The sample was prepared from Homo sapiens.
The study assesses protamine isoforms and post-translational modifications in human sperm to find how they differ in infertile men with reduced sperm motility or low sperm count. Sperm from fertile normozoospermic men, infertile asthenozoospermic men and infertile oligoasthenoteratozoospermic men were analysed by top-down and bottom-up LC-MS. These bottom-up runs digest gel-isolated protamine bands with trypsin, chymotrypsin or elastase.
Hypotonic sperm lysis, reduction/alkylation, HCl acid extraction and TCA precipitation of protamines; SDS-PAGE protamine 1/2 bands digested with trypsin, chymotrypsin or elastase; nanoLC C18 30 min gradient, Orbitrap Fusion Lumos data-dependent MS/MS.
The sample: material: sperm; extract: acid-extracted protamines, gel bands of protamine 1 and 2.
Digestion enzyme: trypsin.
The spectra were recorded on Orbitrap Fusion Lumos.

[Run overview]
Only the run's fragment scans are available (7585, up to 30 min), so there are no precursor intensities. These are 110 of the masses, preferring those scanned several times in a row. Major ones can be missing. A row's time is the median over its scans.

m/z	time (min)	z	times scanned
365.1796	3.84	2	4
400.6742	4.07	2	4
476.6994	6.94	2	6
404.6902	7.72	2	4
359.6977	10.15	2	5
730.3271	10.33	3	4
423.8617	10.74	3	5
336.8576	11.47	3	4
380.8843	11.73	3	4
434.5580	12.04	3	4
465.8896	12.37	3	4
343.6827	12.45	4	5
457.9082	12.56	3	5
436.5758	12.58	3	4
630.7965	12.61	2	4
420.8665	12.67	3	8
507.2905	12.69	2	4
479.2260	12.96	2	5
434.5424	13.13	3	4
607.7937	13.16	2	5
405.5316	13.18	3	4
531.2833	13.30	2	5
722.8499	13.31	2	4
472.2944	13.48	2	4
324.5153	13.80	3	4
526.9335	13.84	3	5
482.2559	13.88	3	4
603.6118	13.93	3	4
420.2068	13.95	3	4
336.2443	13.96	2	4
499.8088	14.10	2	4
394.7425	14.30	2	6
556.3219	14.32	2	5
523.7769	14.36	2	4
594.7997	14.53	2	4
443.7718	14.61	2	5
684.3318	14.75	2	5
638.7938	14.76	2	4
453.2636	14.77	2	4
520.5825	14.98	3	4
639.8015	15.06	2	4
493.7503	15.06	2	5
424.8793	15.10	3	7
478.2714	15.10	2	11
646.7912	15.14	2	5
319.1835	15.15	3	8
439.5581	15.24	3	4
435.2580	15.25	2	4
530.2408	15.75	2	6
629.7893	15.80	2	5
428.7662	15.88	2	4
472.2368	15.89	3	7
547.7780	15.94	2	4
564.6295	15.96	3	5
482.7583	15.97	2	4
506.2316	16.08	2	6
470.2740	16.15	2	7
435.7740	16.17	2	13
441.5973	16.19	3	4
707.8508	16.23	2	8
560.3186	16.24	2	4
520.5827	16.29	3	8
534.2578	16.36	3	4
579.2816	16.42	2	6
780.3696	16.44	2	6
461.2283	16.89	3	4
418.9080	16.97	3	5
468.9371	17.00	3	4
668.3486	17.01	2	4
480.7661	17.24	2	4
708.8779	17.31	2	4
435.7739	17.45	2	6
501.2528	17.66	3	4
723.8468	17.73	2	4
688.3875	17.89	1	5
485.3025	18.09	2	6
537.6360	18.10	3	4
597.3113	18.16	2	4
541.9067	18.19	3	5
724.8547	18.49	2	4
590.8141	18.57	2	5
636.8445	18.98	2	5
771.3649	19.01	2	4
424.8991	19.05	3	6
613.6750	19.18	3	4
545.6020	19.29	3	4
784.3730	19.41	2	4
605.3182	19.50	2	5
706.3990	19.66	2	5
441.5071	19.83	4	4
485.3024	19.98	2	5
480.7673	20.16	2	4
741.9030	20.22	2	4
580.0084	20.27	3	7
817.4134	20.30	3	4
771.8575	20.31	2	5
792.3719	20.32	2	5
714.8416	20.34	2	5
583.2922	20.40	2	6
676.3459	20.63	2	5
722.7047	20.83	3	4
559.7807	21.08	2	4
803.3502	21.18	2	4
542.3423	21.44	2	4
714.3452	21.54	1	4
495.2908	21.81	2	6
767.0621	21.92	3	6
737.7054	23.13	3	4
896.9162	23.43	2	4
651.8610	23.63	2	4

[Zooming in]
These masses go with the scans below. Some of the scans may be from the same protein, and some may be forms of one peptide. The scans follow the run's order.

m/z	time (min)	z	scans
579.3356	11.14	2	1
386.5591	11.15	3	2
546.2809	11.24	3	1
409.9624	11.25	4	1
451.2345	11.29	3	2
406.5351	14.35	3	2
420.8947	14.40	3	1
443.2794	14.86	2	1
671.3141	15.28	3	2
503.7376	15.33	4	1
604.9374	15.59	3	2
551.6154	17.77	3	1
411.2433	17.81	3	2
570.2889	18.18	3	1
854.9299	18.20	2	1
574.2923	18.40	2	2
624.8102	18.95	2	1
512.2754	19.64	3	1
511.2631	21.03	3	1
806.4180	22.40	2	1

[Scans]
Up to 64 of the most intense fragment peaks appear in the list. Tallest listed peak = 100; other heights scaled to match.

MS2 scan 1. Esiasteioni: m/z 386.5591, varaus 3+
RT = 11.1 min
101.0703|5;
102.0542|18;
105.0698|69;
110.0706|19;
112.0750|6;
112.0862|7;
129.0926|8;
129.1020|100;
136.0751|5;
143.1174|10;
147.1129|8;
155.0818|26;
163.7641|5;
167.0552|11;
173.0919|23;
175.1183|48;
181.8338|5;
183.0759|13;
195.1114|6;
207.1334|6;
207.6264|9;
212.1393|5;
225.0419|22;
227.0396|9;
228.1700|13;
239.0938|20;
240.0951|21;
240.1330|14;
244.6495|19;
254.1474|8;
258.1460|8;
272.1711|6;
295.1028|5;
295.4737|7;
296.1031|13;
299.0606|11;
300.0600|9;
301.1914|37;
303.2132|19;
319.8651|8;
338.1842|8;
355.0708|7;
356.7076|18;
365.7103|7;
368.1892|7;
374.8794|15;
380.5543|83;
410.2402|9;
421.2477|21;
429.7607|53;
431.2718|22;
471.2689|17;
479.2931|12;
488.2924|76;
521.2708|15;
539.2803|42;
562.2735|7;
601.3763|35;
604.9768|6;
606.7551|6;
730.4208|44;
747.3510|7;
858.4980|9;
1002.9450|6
First choice: EAVKELGQKR (confidence 0.99)
Matched peaks: 101.0703 (imm. Q) | 102.0542 (a_1) | 112.0862 (imm. R-17) | 173.0919 (a_2) | 175.1183 (y_1) | 183.0759 (b_2-18) | 207.6264 (y_3-17^2+) | 228.1700 (int. VK) | 240.1330 (int. KE-18) | 244.6495 (y_4^2+) | 258.1460 (int. KE) | 301.1914 (y_5^2+) | 303.2132 (y_2) | 319.8651 (y_8^3+) | 356.7076 (y_6-18^2+) | 365.7103 (y_6^2+) | 380.5543 (precursor-18^3+) | 410.2402 (b_4-18) | 421.2477 (y_7-17^2+) | 429.7607 (y_7^2+) | 431.2718 (y_3) | 471.2689 (y_4-17) | 479.2931 (y_8^2+) | 488.2924 (y_4) | 539.2803 (b_5-18) | 601.3763 (y_5) | 730.4208 (y_6)

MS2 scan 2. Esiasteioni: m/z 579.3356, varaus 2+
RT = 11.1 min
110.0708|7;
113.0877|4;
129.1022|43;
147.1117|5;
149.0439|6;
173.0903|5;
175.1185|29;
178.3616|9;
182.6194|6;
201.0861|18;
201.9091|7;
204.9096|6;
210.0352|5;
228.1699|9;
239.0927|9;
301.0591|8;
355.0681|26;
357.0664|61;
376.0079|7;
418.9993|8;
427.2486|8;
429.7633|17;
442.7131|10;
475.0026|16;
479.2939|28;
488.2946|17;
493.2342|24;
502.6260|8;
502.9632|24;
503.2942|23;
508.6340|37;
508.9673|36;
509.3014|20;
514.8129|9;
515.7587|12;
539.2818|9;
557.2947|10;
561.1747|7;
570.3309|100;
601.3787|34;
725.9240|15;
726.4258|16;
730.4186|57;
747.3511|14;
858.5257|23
Same neutral mass as scan 1, at another charge and at about the same time. Shared peaks include that scan's y_1, y_4, y_5, y_6, y_7^2+ and y_8^2+.
First choice: EAVKELGQKR (confidence 0.99)
Matched peaks: 173.0903 (a_2) | 175.1185 (y_1) | 201.0861 (b_2) | 228.1699 (int. VK) | 429.7633 (y_7^2+) | 479.2939 (y_8^2+) | 488.2946 (y_4) | 514.8129 (y_9^2+) | 539.2818 (b_5-18) | 557.2947 (b_5) | 570.3309 (precursor-18^2+) | 601.3787 (y_5) | 730.4186 (y_6) | 858.5257 (y_7)

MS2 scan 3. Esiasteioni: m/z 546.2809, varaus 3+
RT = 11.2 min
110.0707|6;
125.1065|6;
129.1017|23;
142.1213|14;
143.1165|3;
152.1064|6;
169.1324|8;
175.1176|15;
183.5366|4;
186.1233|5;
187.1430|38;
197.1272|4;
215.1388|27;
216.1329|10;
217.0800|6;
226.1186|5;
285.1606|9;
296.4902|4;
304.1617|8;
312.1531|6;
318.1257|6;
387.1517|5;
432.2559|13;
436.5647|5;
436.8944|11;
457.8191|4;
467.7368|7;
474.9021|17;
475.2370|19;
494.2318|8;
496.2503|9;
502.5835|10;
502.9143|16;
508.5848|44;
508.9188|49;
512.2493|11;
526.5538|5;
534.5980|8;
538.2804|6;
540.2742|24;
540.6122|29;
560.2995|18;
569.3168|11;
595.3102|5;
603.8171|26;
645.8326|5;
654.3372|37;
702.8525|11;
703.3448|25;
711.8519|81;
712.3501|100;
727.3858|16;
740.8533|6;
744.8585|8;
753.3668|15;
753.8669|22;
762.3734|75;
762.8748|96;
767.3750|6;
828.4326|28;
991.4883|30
First choice: LTDTSKYTGTHKER (confidence 0.99)
Matched peaks: 110.0707 (imm. H) | 175.1176 (y_1) | 187.1430 (a_2) | 197.1272 (b_2-18) | 215.1388 (b_2) | 216.1329 (int. SK) | 217.0800 (int. TD) | 285.1606 (y_4^2+) | 304.1617 (y_2) | 312.1531 (b_3-18) | 432.2559 (y_3) | 436.5647 (y_11^3+) | 474.9021 (y_12^3+) | 475.2370 (b_9-18^2+) | 496.2503 (y_8^2+) | 508.5848 (y_13^3+) | 508.9188 (y_13^3+ M+1) | 540.2742 (precursor-18^3+) | 540.6122 (precursor-18^3+ M+1) | 560.2995 (y_9^2+) | 569.3168 (y_4) | 603.8171 (y_10^2+) | 654.3372 (y_11^2+) | 702.8525 (y_12-18^2+) | 703.3448 (y_12-17^2+) | 711.8519 (y_12^2+) | 712.3501 (y_12^2+ M+1) | 727.3858 (y_6) | 753.3668 (y_13-18^2+) | 753.8669 (y_13-17^2+) | 762.3734 (y_13^2+) | 762.8748 (y_13^2+ M+1) | 828.4326 (y_7) | 991.4883 (y_8)

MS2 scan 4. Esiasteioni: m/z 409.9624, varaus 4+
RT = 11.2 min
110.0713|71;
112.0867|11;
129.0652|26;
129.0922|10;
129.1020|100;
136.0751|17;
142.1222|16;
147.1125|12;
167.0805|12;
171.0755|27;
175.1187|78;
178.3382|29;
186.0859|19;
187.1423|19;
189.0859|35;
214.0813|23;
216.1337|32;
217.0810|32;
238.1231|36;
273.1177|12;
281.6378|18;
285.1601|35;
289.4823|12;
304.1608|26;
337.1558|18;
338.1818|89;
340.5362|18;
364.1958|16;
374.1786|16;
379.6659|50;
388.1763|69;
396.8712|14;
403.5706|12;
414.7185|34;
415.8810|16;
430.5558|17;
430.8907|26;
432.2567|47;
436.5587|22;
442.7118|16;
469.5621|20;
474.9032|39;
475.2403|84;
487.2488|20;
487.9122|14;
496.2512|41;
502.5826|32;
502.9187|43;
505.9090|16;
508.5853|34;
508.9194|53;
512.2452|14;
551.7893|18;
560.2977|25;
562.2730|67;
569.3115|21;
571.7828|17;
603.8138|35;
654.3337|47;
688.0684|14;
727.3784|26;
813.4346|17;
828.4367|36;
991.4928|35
The same neutral mass as scan 3, at another charge and at about the same time. Shared peaks include scan 3's y_8, y_8^2+, y_9^2+, y_10^2+, y_11^2+, y_11^3+, y_12^3+ and y_13^3+.
First choice: LTDTSKYTGTHKER (confidence 0.99)
Matched peaks: 110.0713 (imm. H) | 112.0867 (imm. R-17) | 136.0751 (imm. Y) | 171.0755 (int. TS-18) | 175.1187 (y_1) | 187.1423 (a_2) | 189.0859 (int. TS) | 216.1337 (int. SK) | 217.0810 (int. TD) | 285.1601 (y_4^2+) | 304.1608 (y_2) | 364.1958 (y_6^2+) | 414.7185 (y_7^2+) | 432.2567 (y_3) | 436.5587 (y_11^3+) | 474.9032 (y_12^3+) | 475.2403 (b_9-18^2+) | 487.2488 (y_8-18^2+) | 496.2512 (y_8^2+) | 508.5853 (y_13^3+) | 508.9194 (y_13^3+ M+1) | 551.7893 (y_9-17^2+) | 560.2977 (y_9^2+) | 569.3115 (y_4) | 603.8138 (y_10^2+) | 654.3337 (y_11^2+) | 727.3784 (y_6) | 828.4367 (y_7) | 991.4928 (y_8)

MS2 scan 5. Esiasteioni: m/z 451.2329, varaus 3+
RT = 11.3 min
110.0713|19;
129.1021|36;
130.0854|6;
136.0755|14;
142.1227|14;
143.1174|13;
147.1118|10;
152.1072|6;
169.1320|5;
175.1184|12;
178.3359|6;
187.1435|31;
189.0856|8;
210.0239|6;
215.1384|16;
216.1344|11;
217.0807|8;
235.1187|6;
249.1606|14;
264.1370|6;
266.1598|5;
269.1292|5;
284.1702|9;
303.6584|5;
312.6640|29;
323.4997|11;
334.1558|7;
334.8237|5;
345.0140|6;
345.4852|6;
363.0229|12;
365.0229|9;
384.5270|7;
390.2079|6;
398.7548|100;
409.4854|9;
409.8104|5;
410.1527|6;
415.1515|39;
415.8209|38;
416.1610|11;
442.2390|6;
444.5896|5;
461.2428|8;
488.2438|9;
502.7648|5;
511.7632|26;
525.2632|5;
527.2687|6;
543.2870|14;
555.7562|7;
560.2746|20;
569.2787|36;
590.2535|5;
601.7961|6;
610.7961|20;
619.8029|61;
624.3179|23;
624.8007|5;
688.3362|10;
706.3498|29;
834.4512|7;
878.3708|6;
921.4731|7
Compared with scan 4, this peptide measures about 285.14 Da lighter. Shifted by that mass: that scan's y_3 to 147.1118 (y_1 here), y_4 to 284.1702 (y_2 here), y_6 to 442.2390 (y_4 here), y_7 to 543.2870 (y_5 here), y_8 to 706.3498 (y_6 here).
First choice: LTDTSKYTGTHK (confidence 0.99)
Matched peaks: 110.0713 (imm. H) | 129.1021 (y_1-18) | 130.0854 (y_1-17) | 136.0755 (imm. Y) | 147.1118 (y_1) | 187.1435 (a_2) | 215.1384 (b_2) | 266.1598 (y_2-18) | 284.1702 (y_2) | 442.2390 (y_4) | 461.2428 (y_8^2+) | 502.7648 (y_9-18^2+) | 511.7632 (y_9^2+) | 543.2870 (y_5) | 560.2746 (y_10-18^2+) | 569.2787 (y_10^2+) | 610.7961 (y_11-18^2+) | 619.8029 (y_11^2+) | 688.3362 (y_6-18) | 706.3498 (y_6) | 834.4512 (y_7) | 921.4731 (y_8)

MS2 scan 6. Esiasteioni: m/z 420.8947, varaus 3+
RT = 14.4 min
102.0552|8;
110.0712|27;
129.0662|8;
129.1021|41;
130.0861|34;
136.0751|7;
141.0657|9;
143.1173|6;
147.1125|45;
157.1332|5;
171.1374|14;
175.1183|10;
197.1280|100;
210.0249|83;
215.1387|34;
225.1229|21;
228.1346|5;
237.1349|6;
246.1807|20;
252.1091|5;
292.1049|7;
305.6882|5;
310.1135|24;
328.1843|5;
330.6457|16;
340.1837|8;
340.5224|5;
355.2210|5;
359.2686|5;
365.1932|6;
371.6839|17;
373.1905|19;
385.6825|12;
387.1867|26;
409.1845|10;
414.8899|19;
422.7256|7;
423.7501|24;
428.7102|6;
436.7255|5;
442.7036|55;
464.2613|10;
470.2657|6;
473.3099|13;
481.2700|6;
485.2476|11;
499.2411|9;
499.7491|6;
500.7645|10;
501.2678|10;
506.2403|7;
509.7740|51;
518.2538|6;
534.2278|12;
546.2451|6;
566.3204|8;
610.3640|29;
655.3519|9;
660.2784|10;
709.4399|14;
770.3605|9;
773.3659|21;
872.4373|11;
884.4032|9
First choice: ELGDHVHNLVK (confidence 0.99)
Matched peaks: 102.0552 (a_1) | 110.0712 (imm. H) | 129.1021 (y_1-18) | 130.0861 (y_1-17) | 147.1125 (y_1) | 215.1387 (a_2) | 225.1229 (b_2-18) | 228.1346 (int. NL) | 237.1349 (int. HV) | 246.1807 (y_2) | 252.1091 (int. HN) | 305.6882 (y_5^2+) | 310.1135 (int. GDH) | 340.1837 (y_9^3+) | 355.2210 (y_6^2+) | 359.2686 (y_3) | 365.1932 (int. HNL) | 385.6825 (b_7-18^2+) | 409.1845 (int. GDHV) | 414.8899 (precursor-18^3+) | 423.7501 (y_7^2+) | 442.7036 (b_8-18^2+) | 464.2613 (int. VHNL) | 473.3099 (y_4) | 481.2700 (y_8^2+) | 499.2411 (b_9-18^2+) | 500.7645 (y_9-18^2+) | 501.2678 (y_9-17^2+) | 509.7740 (y_9^2+) | 534.2278 (b_5-18) | 566.3204 (y_10^2+) | 610.3640 (y_5) | 709.4399 (y_6) | 770.3605 (b_7-18) | 884.4032 (b_8-18)

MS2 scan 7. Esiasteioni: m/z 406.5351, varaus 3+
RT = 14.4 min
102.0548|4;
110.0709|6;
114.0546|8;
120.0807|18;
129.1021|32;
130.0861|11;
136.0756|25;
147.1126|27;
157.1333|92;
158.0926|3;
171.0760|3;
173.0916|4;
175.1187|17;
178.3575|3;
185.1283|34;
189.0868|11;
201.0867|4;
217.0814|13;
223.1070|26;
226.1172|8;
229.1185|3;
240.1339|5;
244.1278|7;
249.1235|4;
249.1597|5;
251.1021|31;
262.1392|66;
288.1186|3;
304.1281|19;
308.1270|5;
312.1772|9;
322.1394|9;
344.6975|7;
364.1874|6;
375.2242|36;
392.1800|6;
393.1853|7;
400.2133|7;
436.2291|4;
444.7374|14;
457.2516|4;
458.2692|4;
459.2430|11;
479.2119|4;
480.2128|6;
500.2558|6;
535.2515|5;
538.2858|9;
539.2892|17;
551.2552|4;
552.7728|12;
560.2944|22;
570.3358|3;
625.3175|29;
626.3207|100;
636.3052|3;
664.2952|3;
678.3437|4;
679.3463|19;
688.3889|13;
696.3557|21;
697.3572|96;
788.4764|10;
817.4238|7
First choice: [Acetyl]-ASEAEKTFHR (confidence 0.99)
Matched peaks: 102.0548 (imm. E) | 110.0709 (imm. H) | 114.0546 (b_1) | 120.0807 (imm. F) | 158.0926 (y_1-17) | 173.0916 (a_2) | 175.1187 (y_1) | 201.0867 (b_2) | 312.1772 (y_2) | 344.6975 (y_5^2+) | 400.2133 (y_6-18^2+) | 444.7374 (y_7^2+) | 459.2430 (y_3) | 500.2558 (y_8-18^2+) | 552.7728 (y_9^2+) | 560.2944 (y_4) | 688.3889 (y_5) | 817.4238 (y_6)

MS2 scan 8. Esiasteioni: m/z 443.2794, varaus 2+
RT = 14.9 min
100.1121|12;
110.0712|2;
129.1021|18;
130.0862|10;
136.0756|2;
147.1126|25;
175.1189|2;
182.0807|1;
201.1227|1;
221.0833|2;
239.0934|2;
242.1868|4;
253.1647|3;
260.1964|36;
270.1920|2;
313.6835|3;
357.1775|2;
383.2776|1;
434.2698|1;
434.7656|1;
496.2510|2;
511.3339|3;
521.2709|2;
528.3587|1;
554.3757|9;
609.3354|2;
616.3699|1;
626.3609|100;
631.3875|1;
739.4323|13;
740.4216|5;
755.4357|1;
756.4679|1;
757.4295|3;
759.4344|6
First choice: IRLQDIK (confidence 0.95)
Matched peaks: 129.1021 (y_1-18) | 130.0862 (y_1-17) | 147.1126 (y_1) | 242.1868 (y_2-18) | 253.1647 (b_2-17) | 260.1964 (y_2) | 270.1920 (b_2) | 313.6835 (b_5^2+) | 357.1775 (int. LQD) | 383.2776 (b_3) | 434.2698 (precursor-18^2+) | 434.7656 (precursor-17^2+) | 511.3339 (b_4) | 609.3354 (b_5-17) | 616.3699 (y_5) | 626.3609 (b_5) | 755.4357 (y_6-17)

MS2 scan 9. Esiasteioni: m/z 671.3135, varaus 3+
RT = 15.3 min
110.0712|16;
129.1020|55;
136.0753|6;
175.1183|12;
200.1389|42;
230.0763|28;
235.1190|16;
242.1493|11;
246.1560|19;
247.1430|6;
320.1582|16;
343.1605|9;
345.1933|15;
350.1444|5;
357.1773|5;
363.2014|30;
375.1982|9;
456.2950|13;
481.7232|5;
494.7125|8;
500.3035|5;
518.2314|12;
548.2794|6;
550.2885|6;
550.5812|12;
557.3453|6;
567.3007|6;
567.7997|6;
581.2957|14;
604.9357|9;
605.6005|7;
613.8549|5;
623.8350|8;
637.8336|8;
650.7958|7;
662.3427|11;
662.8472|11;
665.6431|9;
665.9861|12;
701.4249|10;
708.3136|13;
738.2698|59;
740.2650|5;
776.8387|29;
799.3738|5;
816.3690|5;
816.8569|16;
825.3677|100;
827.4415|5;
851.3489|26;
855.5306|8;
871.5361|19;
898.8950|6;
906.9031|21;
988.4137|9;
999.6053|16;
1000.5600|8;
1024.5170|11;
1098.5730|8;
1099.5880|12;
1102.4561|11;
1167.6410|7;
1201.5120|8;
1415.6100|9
First choice: AKYPHDVVNHLSC[Carboxymethyl]DEAR (confidence 0.99)
Matched peaks: 110.0712 (imm. H) | 136.0753 (imm. Y) | 175.1183 (y_1) | 200.1389 (b_2) | 235.1190 (int. PH) | 246.1560 (y_2) | 345.1933 (b_3-18) | 350.1444 (int. PHD) | 363.2014 (b_3) | 375.1982 (y_3) | 494.7125 (y_8^2+) | 548.2794 (int. PHDVV) | 550.5812 (y_14^3+) | 581.2957 (b_10^2+) | 604.9357 (y_15^3+) | 637.8336 (b_11^2+) | 650.7958 (y_11^2+) | 665.6431 (precursor-17^3+) | 708.3136 (y_12^2+) | 738.2698 (y_6) | 776.8387 (y_13^2+) | 816.3690 (y_14-18^2+) | 816.8569 (y_14-17^2+) | 825.3677 (y_14^2+) | 851.3489 (y_7) | 906.9031 (y_15^2+) | 988.4137 (y_8) | 1024.5170 (b_9) | 1102.4561 (y_9) | 1201.5120 (y_10) | 1415.6100 (y_12)

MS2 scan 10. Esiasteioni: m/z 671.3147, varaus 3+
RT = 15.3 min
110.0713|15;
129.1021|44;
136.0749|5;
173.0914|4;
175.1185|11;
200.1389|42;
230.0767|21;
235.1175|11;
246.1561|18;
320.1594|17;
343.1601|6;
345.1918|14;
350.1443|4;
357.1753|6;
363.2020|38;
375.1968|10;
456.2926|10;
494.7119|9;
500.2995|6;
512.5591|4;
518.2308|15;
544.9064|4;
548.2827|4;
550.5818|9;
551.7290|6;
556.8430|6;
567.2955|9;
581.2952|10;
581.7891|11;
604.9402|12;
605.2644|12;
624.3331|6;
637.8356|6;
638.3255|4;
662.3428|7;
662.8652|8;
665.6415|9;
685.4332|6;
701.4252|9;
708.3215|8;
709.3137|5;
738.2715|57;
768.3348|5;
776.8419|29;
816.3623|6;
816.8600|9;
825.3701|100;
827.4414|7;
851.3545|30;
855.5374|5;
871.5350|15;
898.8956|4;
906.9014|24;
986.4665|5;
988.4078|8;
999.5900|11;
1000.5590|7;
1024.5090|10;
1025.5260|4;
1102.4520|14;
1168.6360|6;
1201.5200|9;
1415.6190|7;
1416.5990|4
Same precursor as scan 9 and at about the same time. Shared peaks include that scan's y_10, y_12, y_12^2+, y_13^2+, y_14^2+, y_14^3+, y_15^2+ and y_15^3+.
First choice: AKYPHDVVNHLSC[Carboxymethyl]DEAR (confidence 0.99)
Matched peaks: 110.0713 (imm. H) | 136.0749 (imm. Y) | 175.1185 (y_1) | 200.1389 (b_2) | 235.1175 (int. PH) | 246.1561 (y_2) | 345.1918 (b_3-18) | 350.1443 (int. PHD) | 363.2020 (b_3) | 375.1968 (y_3) | 494.7119 (y_8^2+) | 548.2827 (int. PHDVV) | 550.5818 (y_14^3+) | 551.7290 (y_9^2+) | 581.2952 (b_10^2+) | 604.9402 (y_15^3+) | 637.8356 (b_11^2+) | 665.6415 (precursor-17^3+) | 708.3215 (y_12^2+) | 738.2715 (y_6) | 768.3348 (y_13-17^2+) | 776.8419 (y_13^2+) | 816.3623 (y_14-18^2+) | 816.8600 (y_14-17^2+) | 825.3701 (y_14^2+) | 851.3545 (y_7) | 906.9014 (y_15^2+) | 988.4078 (y_8) | 1024.5090 (b_9) | 1102.4520 (y_9) | 1201.5200 (y_10) | 1415.6190 (y_12)

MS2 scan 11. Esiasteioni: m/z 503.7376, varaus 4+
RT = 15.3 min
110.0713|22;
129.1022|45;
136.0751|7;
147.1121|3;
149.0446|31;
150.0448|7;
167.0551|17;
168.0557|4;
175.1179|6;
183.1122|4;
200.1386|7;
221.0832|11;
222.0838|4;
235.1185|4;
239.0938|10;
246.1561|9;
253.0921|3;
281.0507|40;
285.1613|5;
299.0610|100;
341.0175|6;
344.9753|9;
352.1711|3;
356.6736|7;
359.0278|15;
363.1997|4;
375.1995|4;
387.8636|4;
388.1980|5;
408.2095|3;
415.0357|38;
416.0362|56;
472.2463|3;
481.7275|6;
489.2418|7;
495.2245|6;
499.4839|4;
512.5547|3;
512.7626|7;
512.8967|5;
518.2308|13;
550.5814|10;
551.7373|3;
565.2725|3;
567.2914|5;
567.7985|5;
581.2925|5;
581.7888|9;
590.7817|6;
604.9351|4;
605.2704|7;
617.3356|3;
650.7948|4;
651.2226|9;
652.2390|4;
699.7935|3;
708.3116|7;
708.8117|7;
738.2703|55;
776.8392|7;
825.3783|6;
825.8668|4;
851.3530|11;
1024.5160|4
The same neutral mass as scan 10, at another charge and at about the same time. Shared peaks include that scan's y_2, y_3, y_6, y_7, y_12^2+, y_13^2+, y_14^3+ and y_15^3+.
First choice: AKYPHDVVNHLSC[Carboxymethyl]DEAR (confidence 0.99)
Matched peaks: 110.0713 (imm. H) | 136.0751 (imm. Y) | 175.1179 (y_1) | 183.1122 (b_2-17) | 200.1386 (b_2) | 246.1561 (y_2) | 356.6736 (b_6^2+) | 363.1997 (b_3) | 375.1995 (y_3) | 387.8636 (b_10^3+) | 388.1980 (b_10^3+ M+1) | 499.4839 (precursor-17^4+) | 512.7626 (b_9^2+) | 518.2308 (y_13^3+) | 550.5814 (y_14^3+) | 581.2925 (b_10^2+) | 604.9351 (y_15^3+) | 605.2704 (y_15^3+ M+1) | 650.7948 (y_11^2+) | 699.7935 (y_12-17^2+) | 708.3116 (y_12^2+) | 708.8117 (y_12^2+ M+1) | 738.2703 (y_6) | 776.8392 (y_13^2+) | 851.3530 (y_7) | 1024.5160 (b_9)

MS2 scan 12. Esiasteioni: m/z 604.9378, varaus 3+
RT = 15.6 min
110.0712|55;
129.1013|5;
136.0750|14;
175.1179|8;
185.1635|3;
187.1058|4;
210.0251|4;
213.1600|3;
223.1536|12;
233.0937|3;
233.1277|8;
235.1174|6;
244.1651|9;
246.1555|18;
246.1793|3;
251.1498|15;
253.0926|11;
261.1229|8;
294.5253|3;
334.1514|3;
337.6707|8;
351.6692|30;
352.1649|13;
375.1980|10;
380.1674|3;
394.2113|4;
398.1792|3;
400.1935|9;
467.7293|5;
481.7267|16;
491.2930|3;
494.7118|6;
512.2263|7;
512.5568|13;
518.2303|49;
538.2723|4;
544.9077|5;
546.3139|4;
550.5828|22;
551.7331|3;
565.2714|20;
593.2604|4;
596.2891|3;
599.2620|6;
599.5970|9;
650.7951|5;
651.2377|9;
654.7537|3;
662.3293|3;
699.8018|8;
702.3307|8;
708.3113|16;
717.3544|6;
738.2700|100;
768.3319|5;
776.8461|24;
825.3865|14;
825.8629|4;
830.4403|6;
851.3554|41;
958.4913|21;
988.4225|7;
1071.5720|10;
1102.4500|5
Relative to scan 9, the neutral mass is about 199.13 Da lighter. The peaks in common include scan 9's y_7, y_8, y_8^2+, y_9, y_11^2+, y_12^2+, y_13^2+ and y_14^3+. Shifted by that mass, divided by the ion's charge: scan 9's b_9 to 825.3865 (b_7 here), b_10^2+ to 481.7267 (b_8^2+ here), b_11^2+ to 538.2723 (b_9^2+ here).
First choice: YPHDVVNHLSC[Carboxymethyl]DEAR (confidence 0.99)
Matched peaks: 110.0712 (imm. H) | 136.0750 (imm. Y) | 175.1179 (y_1) | 223.1536 (int. HL-28) | 233.1277 (a_2) | 235.1174 (int. PH) | 246.1555 (y_2) | 251.1498 (int. HL) | 253.0926 (int. HD) | 261.1229 (b_2) | 375.1980 (y_3) | 380.1674 (b_3-18) | 398.1792 (b_3) | 481.7267 (b_8^2+) | 494.7118 (y_8^2+) | 518.2303 (y_13^3+) | 538.2723 (b_9^2+) | 550.5828 (y_14^3+) | 551.7331 (y_9^2+) | 599.2620 (precursor-17^3+) | 599.5970 (precursor-17^3+ M+1) | 650.7951 (y_11^2+) | 651.2377 (y_5) | 699.8018 (y_12-17^2+) | 708.3113 (y_12^2+) | 738.2700 (y_6) | 768.3319 (y_13-17^2+) | 776.8461 (y_13^2+) | 825.3865 (b_7) | 851.3554 (y_7) | 988.4225 (y_8) | 1102.4500 (y_9)

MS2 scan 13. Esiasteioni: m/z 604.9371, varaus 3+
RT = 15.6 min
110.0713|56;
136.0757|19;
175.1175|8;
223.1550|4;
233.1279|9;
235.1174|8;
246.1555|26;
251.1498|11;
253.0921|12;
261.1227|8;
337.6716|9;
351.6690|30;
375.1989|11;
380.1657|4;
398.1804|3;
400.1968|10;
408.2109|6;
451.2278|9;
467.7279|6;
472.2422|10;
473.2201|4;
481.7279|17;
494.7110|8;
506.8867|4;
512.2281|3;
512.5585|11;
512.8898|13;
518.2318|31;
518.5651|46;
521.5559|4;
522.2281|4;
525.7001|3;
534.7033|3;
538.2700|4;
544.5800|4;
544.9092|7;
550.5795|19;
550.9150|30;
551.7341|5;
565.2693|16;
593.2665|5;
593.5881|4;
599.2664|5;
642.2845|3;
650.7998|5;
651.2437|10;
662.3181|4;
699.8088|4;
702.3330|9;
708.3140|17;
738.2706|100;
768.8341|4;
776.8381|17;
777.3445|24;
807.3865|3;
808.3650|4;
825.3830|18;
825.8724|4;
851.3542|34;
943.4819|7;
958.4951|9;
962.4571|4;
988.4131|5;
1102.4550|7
The same precursor as scan 12 and at about the same time. Recurring here: scan 12's y_8^2+, y_9, y_9^2+, y_11^2+, y_12^2+, y_13^2+, y_13^3+ and y_14^3+.
First choice: YPHDVVNHLSC[Carboxymethyl]DEAR (confidence 0.99)
Matched peaks: 110.0713 (imm. H) | 136.0757 (imm. Y) | 175.1175 (y_1) | 223.1550 (int. HL-28) | 233.1279 (a_2) | 235.1174 (int. PH) | 246.1555 (y_2) | 251.1498 (int. HL) | 253.0921 (int. HD) | 261.1227 (b_2) | 375.1989 (y_3) | 380.1657 (b_3-18) | 398.1804 (b_3) | 451.2278 (int. HDVV) | 473.2201 (b_8-17^2+) | 481.7279 (b_8^2+) | 494.7110 (y_8^2+) | 518.2318 (y_13^3+) | 518.5651 (y_13^3+ M+1) | 538.2700 (b_9^2+) | 550.5795 (y_14^3+) | 550.9150 (y_14^3+ M+1) | 551.7341 (y_9^2+) | 599.2664 (precursor-17^3+) | 642.2845 (y_11-17^2+) | 650.7998 (y_11^2+) | 651.2437 (y_5) | 699.8088 (y_12-17^2+) | 708.3140 (y_12^2+) | 738.2706 (y_6) | 776.8381 (y_13^2+) | 777.3445 (y_13^2+ M+1) | 807.3865 (b_7-18) | 808.3650 (b_7-17) | 825.3830 (b_7) | 851.3542 (y_7) | 962.4571 (b_8) | 988.4131 (y_8) | 1102.4550 (y_9)

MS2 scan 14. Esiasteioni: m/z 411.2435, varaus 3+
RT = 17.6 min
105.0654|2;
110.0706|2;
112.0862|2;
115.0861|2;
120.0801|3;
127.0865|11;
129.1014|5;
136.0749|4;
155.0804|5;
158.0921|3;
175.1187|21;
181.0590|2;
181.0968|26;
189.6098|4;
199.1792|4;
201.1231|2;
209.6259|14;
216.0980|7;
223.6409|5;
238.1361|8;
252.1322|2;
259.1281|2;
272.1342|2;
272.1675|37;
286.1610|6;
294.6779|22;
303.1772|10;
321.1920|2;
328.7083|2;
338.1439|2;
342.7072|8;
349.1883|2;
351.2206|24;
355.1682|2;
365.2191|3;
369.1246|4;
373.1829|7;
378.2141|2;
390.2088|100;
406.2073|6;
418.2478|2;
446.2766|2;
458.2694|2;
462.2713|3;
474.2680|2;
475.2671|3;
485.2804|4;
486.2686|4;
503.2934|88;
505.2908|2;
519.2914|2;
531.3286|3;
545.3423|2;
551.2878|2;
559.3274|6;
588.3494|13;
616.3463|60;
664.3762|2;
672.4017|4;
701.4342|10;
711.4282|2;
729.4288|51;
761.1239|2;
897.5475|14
First choice: NLVFVVGLSQR (confidence 0.99)
Matched peaks: 112.0862 (imm. R-17) | 120.0801 (imm. F) | 158.0921 (y_1-17) | 175.1187 (y_1) | 201.1231 (int. LS) | 216.0980 (int. SQ) | 303.1772 (y_2) | 321.1920 (y_6-18^2+) | 373.1829 (y_3-17) | 390.2088 (y_3) | 446.2766 (a_4) | 474.2680 (b_4) | 485.2804 (y_4-18) | 486.2686 (y_4-17) | 503.2934 (y_4) | 672.4017 (b_6) | 701.4342 (a_7) | 729.4288 (b_7)

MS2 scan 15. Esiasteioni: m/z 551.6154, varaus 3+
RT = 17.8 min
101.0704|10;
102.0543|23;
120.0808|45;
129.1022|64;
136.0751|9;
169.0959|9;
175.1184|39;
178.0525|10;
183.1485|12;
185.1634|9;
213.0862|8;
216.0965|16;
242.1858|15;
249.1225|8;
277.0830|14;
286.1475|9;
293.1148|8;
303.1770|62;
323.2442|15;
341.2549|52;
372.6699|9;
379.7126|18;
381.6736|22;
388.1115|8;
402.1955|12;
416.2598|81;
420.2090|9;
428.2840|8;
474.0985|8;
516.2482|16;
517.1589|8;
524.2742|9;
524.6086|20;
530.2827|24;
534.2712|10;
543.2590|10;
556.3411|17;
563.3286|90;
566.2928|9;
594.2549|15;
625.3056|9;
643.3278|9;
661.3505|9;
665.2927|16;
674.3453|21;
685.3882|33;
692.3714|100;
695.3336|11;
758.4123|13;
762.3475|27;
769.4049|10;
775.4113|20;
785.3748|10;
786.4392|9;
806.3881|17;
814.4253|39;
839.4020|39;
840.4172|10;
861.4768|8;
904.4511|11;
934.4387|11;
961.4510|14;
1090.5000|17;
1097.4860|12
First choice: KLVSQEEM[Oxidation]EFIQR (confidence 0.99)
Matched peaks: 101.0704 (imm. Q) | 102.0543 (imm. E) | 120.0808 (imm. F) | 175.1184 (y_1) | 216.0965 (int. SQ) | 242.1858 (b_2) | 277.0830 (int. EM[Oxidation]) | 286.1475 (y_2-17) | 303.1770 (y_2) | 323.2442 (b_3-18) | 341.2549 (b_3) | 416.2598 (y_3) | 420.2090 (y_6^2+) | 428.2840 (b_4) | 530.2827 (precursor-64^3+) | 556.3411 (b_5) | 563.3286 (y_4) | 685.3882 (b_6) | 692.3714 (y_5) | 775.4113 (y_6-64) | 814.4253 (b_7) | 839.4020 (y_6) | 904.4511 (y_7-64) | 961.4510 (b_8) | 1090.5000 (b_9) | 1097.4860 (y_8)

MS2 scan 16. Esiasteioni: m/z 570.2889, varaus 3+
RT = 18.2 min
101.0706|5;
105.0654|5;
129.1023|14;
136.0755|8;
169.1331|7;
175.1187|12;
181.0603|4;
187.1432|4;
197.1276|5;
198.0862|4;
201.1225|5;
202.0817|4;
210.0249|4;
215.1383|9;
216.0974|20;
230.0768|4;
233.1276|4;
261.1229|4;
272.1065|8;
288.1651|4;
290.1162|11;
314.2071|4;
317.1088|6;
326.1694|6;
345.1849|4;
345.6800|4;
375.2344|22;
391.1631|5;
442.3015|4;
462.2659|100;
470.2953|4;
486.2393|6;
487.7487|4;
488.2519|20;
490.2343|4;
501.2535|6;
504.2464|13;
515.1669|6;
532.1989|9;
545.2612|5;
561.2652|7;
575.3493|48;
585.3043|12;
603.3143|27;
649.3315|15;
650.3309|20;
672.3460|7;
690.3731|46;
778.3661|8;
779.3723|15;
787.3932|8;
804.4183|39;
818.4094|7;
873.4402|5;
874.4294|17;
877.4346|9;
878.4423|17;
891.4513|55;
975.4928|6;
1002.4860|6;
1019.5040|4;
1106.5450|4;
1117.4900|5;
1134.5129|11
First choice: C[Carboxymethyl]KTLVSQSNDLSSLR (confidence 0.98)
Matched peaks: 101.0706 (imm. Q) | 175.1187 (y_1) | 187.1432 (int. TL-28) | 197.1276 (int. TL-18) | 198.0862 (int. SQ-18) | 201.1225 (int. LS) | 202.0817 (int. SN) | 215.1383 (int. TL) | 216.0974 (int. SQ) | 230.0768 (int. ND) | 272.1065 (b_2-18) | 290.1162 (b_2) | 314.2071 (int. TLV) | 317.1088 (int. SND) | 345.6800 (b_6^2+) | 375.2344 (y_3) | 391.1631 (b_3) | 442.3015 (int. KTLV) | 462.2659 (y_4) | 486.2393 (b_4-18) | 501.2535 (y_9-18^2+) | 504.2464 (b_4) | 545.2612 (y_10-17^2+) | 575.3493 (y_5) | 585.3043 (b_5-18) | 603.3143 (b_5) | 690.3731 (y_6) | 787.3932 (y_7-17) | 804.4183 (y_7) | 818.4094 (b_7) | 873.4402 (y_8-18) | 874.4294 (y_8-17) | 891.4513 (y_8) | 1002.4860 (y_9-17) | 1019.5040 (y_9) | 1106.5450 (y_10) | 1117.4900 (b_10-17) | 1134.5129 (b_10)

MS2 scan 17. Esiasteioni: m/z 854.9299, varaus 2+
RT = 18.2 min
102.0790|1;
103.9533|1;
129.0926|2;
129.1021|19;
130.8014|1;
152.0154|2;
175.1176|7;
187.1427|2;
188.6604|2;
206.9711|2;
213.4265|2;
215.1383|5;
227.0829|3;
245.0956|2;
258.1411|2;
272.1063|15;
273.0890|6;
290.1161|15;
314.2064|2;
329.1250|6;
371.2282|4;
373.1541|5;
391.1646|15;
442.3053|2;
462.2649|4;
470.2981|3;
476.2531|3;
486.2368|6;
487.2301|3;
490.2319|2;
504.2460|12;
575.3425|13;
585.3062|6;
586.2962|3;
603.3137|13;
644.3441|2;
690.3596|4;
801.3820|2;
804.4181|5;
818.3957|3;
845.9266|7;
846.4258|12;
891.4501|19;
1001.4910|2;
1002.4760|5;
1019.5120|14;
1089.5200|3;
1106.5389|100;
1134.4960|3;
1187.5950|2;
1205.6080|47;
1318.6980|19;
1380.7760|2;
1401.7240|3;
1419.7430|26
The same neutral mass as scan 16, in a different charge state and at about the same time. Shared peaks include that scan's b_10, y_1, y_4, y_5, y_7, y_8, y_9 and y_10.
First choice: C[Carboxymethyl]KTLVSQSNDLSSLR (confidence 0.99)
Matched peaks: 175.1176 (y_1) | 187.1427 (int. TL-28) | 215.1383 (int. TL) | 272.1063 (b_2-18) | 273.0890 (b_2-17) | 290.1161 (b_2) | 314.2064 (int. TLV) | 373.1541 (b_3-18) | 391.1646 (b_3) | 462.2649 (y_4) | 476.2531 (a_4) | 486.2368 (b_4-18) | 487.2301 (b_4-17) | 504.2460 (b_4) | 575.3425 (y_5) | 585.3062 (b_5-18) | 586.2962 (b_5-17) | 603.3137 (b_5) | 690.3596 (b_6) | 801.3820 (b_7-17) | 804.4181 (y_7) | 818.3957 (b_7) | 845.9266 (precursor-18^2+) | 846.4258 (precursor-17^2+) | 891.4501 (y_8) | 1019.5120 (y_9) | 1089.5200 (y_10-17) | 1106.5389 (y_10) | 1134.4960 (b_10) | 1187.5950 (y_11-18) | 1205.6080 (y_11) | 1318.6980 (y_12) | 1401.7240 (y_13-18) | 1419.7430 (y_13)

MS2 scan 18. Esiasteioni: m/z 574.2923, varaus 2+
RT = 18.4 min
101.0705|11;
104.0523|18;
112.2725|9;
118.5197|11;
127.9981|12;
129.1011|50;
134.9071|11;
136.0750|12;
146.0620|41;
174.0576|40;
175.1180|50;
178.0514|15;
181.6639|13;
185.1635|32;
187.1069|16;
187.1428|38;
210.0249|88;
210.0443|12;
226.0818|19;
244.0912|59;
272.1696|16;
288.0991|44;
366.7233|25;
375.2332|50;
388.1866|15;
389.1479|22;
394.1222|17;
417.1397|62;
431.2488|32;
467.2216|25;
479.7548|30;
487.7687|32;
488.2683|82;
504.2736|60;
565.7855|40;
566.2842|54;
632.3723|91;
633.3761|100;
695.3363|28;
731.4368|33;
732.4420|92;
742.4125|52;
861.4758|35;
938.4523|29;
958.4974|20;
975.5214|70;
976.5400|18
First choice: [Acetyl]-MNEVKESLR (confidence 0.99)
Matched peaks: 104.0523 (imm. M) | 146.0620 (a_1) | 174.0576 (b_1) | 175.1180 (y_1) | 288.0991 (b_2) | 375.2332 (y_3) | 389.1479 (a_3) | 417.1397 (b_3) | 487.7687 (y_8^2+) | 504.2736 (y_4) | 632.3723 (y_5) | 731.4368 (y_6)

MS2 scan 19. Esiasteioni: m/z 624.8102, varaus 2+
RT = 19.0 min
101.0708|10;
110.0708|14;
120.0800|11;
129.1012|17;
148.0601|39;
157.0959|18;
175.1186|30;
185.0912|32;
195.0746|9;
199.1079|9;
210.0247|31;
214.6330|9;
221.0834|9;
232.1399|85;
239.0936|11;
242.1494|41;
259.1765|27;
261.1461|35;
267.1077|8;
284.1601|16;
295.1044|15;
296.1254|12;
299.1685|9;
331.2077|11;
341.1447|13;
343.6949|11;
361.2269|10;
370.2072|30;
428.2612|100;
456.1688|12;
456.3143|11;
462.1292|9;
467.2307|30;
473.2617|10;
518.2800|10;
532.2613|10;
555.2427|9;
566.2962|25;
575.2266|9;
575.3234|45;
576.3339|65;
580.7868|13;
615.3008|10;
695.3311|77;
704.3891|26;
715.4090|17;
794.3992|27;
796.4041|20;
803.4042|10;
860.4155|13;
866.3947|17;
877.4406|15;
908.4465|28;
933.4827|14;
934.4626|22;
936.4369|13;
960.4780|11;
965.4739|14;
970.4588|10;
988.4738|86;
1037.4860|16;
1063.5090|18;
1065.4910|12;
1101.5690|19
First choice: KITIADC[Carboxymethyl]GQLE (confidence 0.99)
Matched peaks: 101.0708 (imm. Q) | 148.0601 (y_1) | 261.1461 (y_2) | 456.3143 (b_4) | 803.4042 (b_7) | 860.4155 (b_8) | 960.4780 (a_9) | 970.4588 (b_9-18) | 988.4738 (b_9) | 1101.5690 (b_10)

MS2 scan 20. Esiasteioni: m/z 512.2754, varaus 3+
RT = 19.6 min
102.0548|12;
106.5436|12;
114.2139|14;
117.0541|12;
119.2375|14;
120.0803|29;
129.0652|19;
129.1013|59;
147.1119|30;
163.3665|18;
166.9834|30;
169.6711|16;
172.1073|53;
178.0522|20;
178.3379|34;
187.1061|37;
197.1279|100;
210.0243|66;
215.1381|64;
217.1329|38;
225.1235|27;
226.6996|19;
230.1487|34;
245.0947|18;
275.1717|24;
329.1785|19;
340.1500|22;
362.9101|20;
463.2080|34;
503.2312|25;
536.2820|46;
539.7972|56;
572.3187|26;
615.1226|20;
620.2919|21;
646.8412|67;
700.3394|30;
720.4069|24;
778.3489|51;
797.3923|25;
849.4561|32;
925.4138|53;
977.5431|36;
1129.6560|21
First choice: EIDVTKEALNFQK (confidence 0.99)
Matched peaks: 102.0548 (a_1) | 120.0803 (imm. F) | 129.1013 (y_1-18) | 147.1119 (y_1) | 215.1381 (a_2) | 225.1235 (b_2-18) | 275.1717 (y_2) | 340.1500 (b_3-18) | 536.2820 (y_4) | 539.7972 (y_9^2+) | 646.8412 (y_11^2+) | 720.4069 (y_6) | 797.3923 (b_7-18) | 849.4561 (y_7) | 977.5431 (y_8)

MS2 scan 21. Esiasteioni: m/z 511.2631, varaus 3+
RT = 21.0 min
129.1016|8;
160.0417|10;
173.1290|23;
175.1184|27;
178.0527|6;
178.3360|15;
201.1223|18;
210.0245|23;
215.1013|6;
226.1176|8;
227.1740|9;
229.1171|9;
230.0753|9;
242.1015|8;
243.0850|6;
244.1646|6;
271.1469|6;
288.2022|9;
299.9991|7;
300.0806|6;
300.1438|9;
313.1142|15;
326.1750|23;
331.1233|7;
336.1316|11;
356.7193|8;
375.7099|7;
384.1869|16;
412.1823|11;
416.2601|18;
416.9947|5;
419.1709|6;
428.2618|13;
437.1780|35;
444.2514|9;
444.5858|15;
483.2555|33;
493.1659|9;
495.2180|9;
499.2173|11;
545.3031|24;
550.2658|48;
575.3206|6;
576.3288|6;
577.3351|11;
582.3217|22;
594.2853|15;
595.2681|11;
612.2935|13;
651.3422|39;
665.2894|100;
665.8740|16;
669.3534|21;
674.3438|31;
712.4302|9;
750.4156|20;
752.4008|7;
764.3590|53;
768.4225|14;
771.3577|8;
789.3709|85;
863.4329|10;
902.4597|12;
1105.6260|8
First choice: VPTANVSVVDLTC[Carboxymethyl]R (confidence 0.98)
Matched peaks: 175.1184 (y_1) | 201.1223 (int. DL-28) | 215.1013 (int. VD) | 229.1171 (int. DL) | 336.1316 (y_2) | 384.1869 (int. PTAN) | 419.1709 (y_3-18) | 437.1780 (y_3) | 483.2555 (b_5) | 550.2658 (y_4) | 582.3217 (b_6) | 651.3422 (b_7-18) | 665.2894 (y_5) | 669.3534 (b_7) | 750.4156 (b_8-18) | 764.3590 (y_6) | 768.4225 (b_8) | 863.4329 (y_7)

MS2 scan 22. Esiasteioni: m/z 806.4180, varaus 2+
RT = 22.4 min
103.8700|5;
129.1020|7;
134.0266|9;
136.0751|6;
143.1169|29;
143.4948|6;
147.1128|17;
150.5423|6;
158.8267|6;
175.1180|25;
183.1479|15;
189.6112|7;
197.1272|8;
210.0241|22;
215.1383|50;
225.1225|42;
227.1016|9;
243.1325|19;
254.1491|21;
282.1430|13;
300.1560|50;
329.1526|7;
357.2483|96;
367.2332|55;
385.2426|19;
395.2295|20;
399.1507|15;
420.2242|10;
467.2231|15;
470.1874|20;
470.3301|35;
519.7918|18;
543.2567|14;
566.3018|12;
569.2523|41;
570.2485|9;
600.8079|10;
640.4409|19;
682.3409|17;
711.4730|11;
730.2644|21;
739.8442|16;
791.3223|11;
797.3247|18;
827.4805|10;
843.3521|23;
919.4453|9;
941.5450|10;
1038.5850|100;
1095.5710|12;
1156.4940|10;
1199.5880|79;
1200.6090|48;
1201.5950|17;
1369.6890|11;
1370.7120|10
First choice: ELGIC[Carboxymethyl]PDDAAVIPIK (confidence 0.99)
Matched peaks: 129.1020 (y_1-18) | 147.1128 (y_1) | 215.1383 (a_2) | 225.1225 (b_2-18) | 243.1325 (b_2) | 282.1430 (b_3-18) | 300.1560 (b_3) | 357.2483 (y_3) | 395.2295 (b_4-18) | 399.1507 (int. PDDA) | 470.1874 (int. PDDAA) | 470.3301 (y_4) | 519.7918 (y_10^2+) | 569.2523 (int. PDDAAV) | 640.4409 (y_6) | 711.4730 (y_7) | 941.5450 (y_9) | 1038.5850 (y_10) | 1199.5880 (y_11) | 1369.6890 (y_13)

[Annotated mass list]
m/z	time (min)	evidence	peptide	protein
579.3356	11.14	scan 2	EAVKELGQKR	TPPP2
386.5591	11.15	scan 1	EAVKELGQKR	TPPP2
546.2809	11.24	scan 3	LTDTSKYTGTHKER	TPPP2
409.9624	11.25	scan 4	LTDTSKYTGTHKER	TPPP2
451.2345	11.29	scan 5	LTDTSKYTGTHK	TPPP2
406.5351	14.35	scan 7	[Acetyl]-ASEAEKTFHR	TPPP2
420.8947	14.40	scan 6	ELGDHVHNLVK	FTMT
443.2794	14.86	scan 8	IRLQDIK	FTMT
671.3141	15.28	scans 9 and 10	AKYPHDVVNHLSC[Carboxymethyl]DEAR	SPACA9
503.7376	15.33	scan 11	AKYPHDVVNHLSC[Carboxymethyl]DEAR	SPACA9
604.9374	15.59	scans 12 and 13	YPHDVVNHLSC[Carboxymethyl]DEAR	SPACA9
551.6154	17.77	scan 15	KLVSQEEM[Oxidation]EFIQR	KGD4
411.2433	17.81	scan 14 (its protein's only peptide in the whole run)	NLVFVVGLSQR	CNOT4 (rests on one peptide)
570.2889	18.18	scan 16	C[Carboxymethyl]KTLVSQSNDLSSLR	SPACA9
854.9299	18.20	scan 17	C[Carboxymethyl]KTLVSQSNDLSSLR	SPACA9
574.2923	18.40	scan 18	[Acetyl]-MNEVKESLR	SPACA9
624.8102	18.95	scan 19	KITIADC[Carboxymethyl]GQLE	PPIA
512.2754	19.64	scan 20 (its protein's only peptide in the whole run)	EIDVTKEALNFQK	KIF9 (rests on one peptide)
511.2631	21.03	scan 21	VPTANVSVVDLTC[Carboxymethyl]R	GAPDH
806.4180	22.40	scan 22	ELGIC[Carboxymethyl]PDDAAVIPIK	PIP

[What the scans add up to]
- Scans 1, 2, 3, 4, 5 and 7: 4 peptides of Tubulin polymerization-promoting protein family member 2 (TPPP2, P59282). These scans cover residues 2-11, 72-81 and 120-133 of its 170 residues.
- Scans 6 and 8: 2 peptides of Ferritin, mitochondrial (FTMT, Q8N4E7). These scans cover residues 140-146 and 207-217 of its 242 residues.
- Scans 9, 10, 11, 12, 13, 16, 17 and 18: 4 peptides of Sperm acrosome-associated protein 9 (SPACA9, Q96E40). These scans cover residues 1-9 and 100-131 of its 222 residues.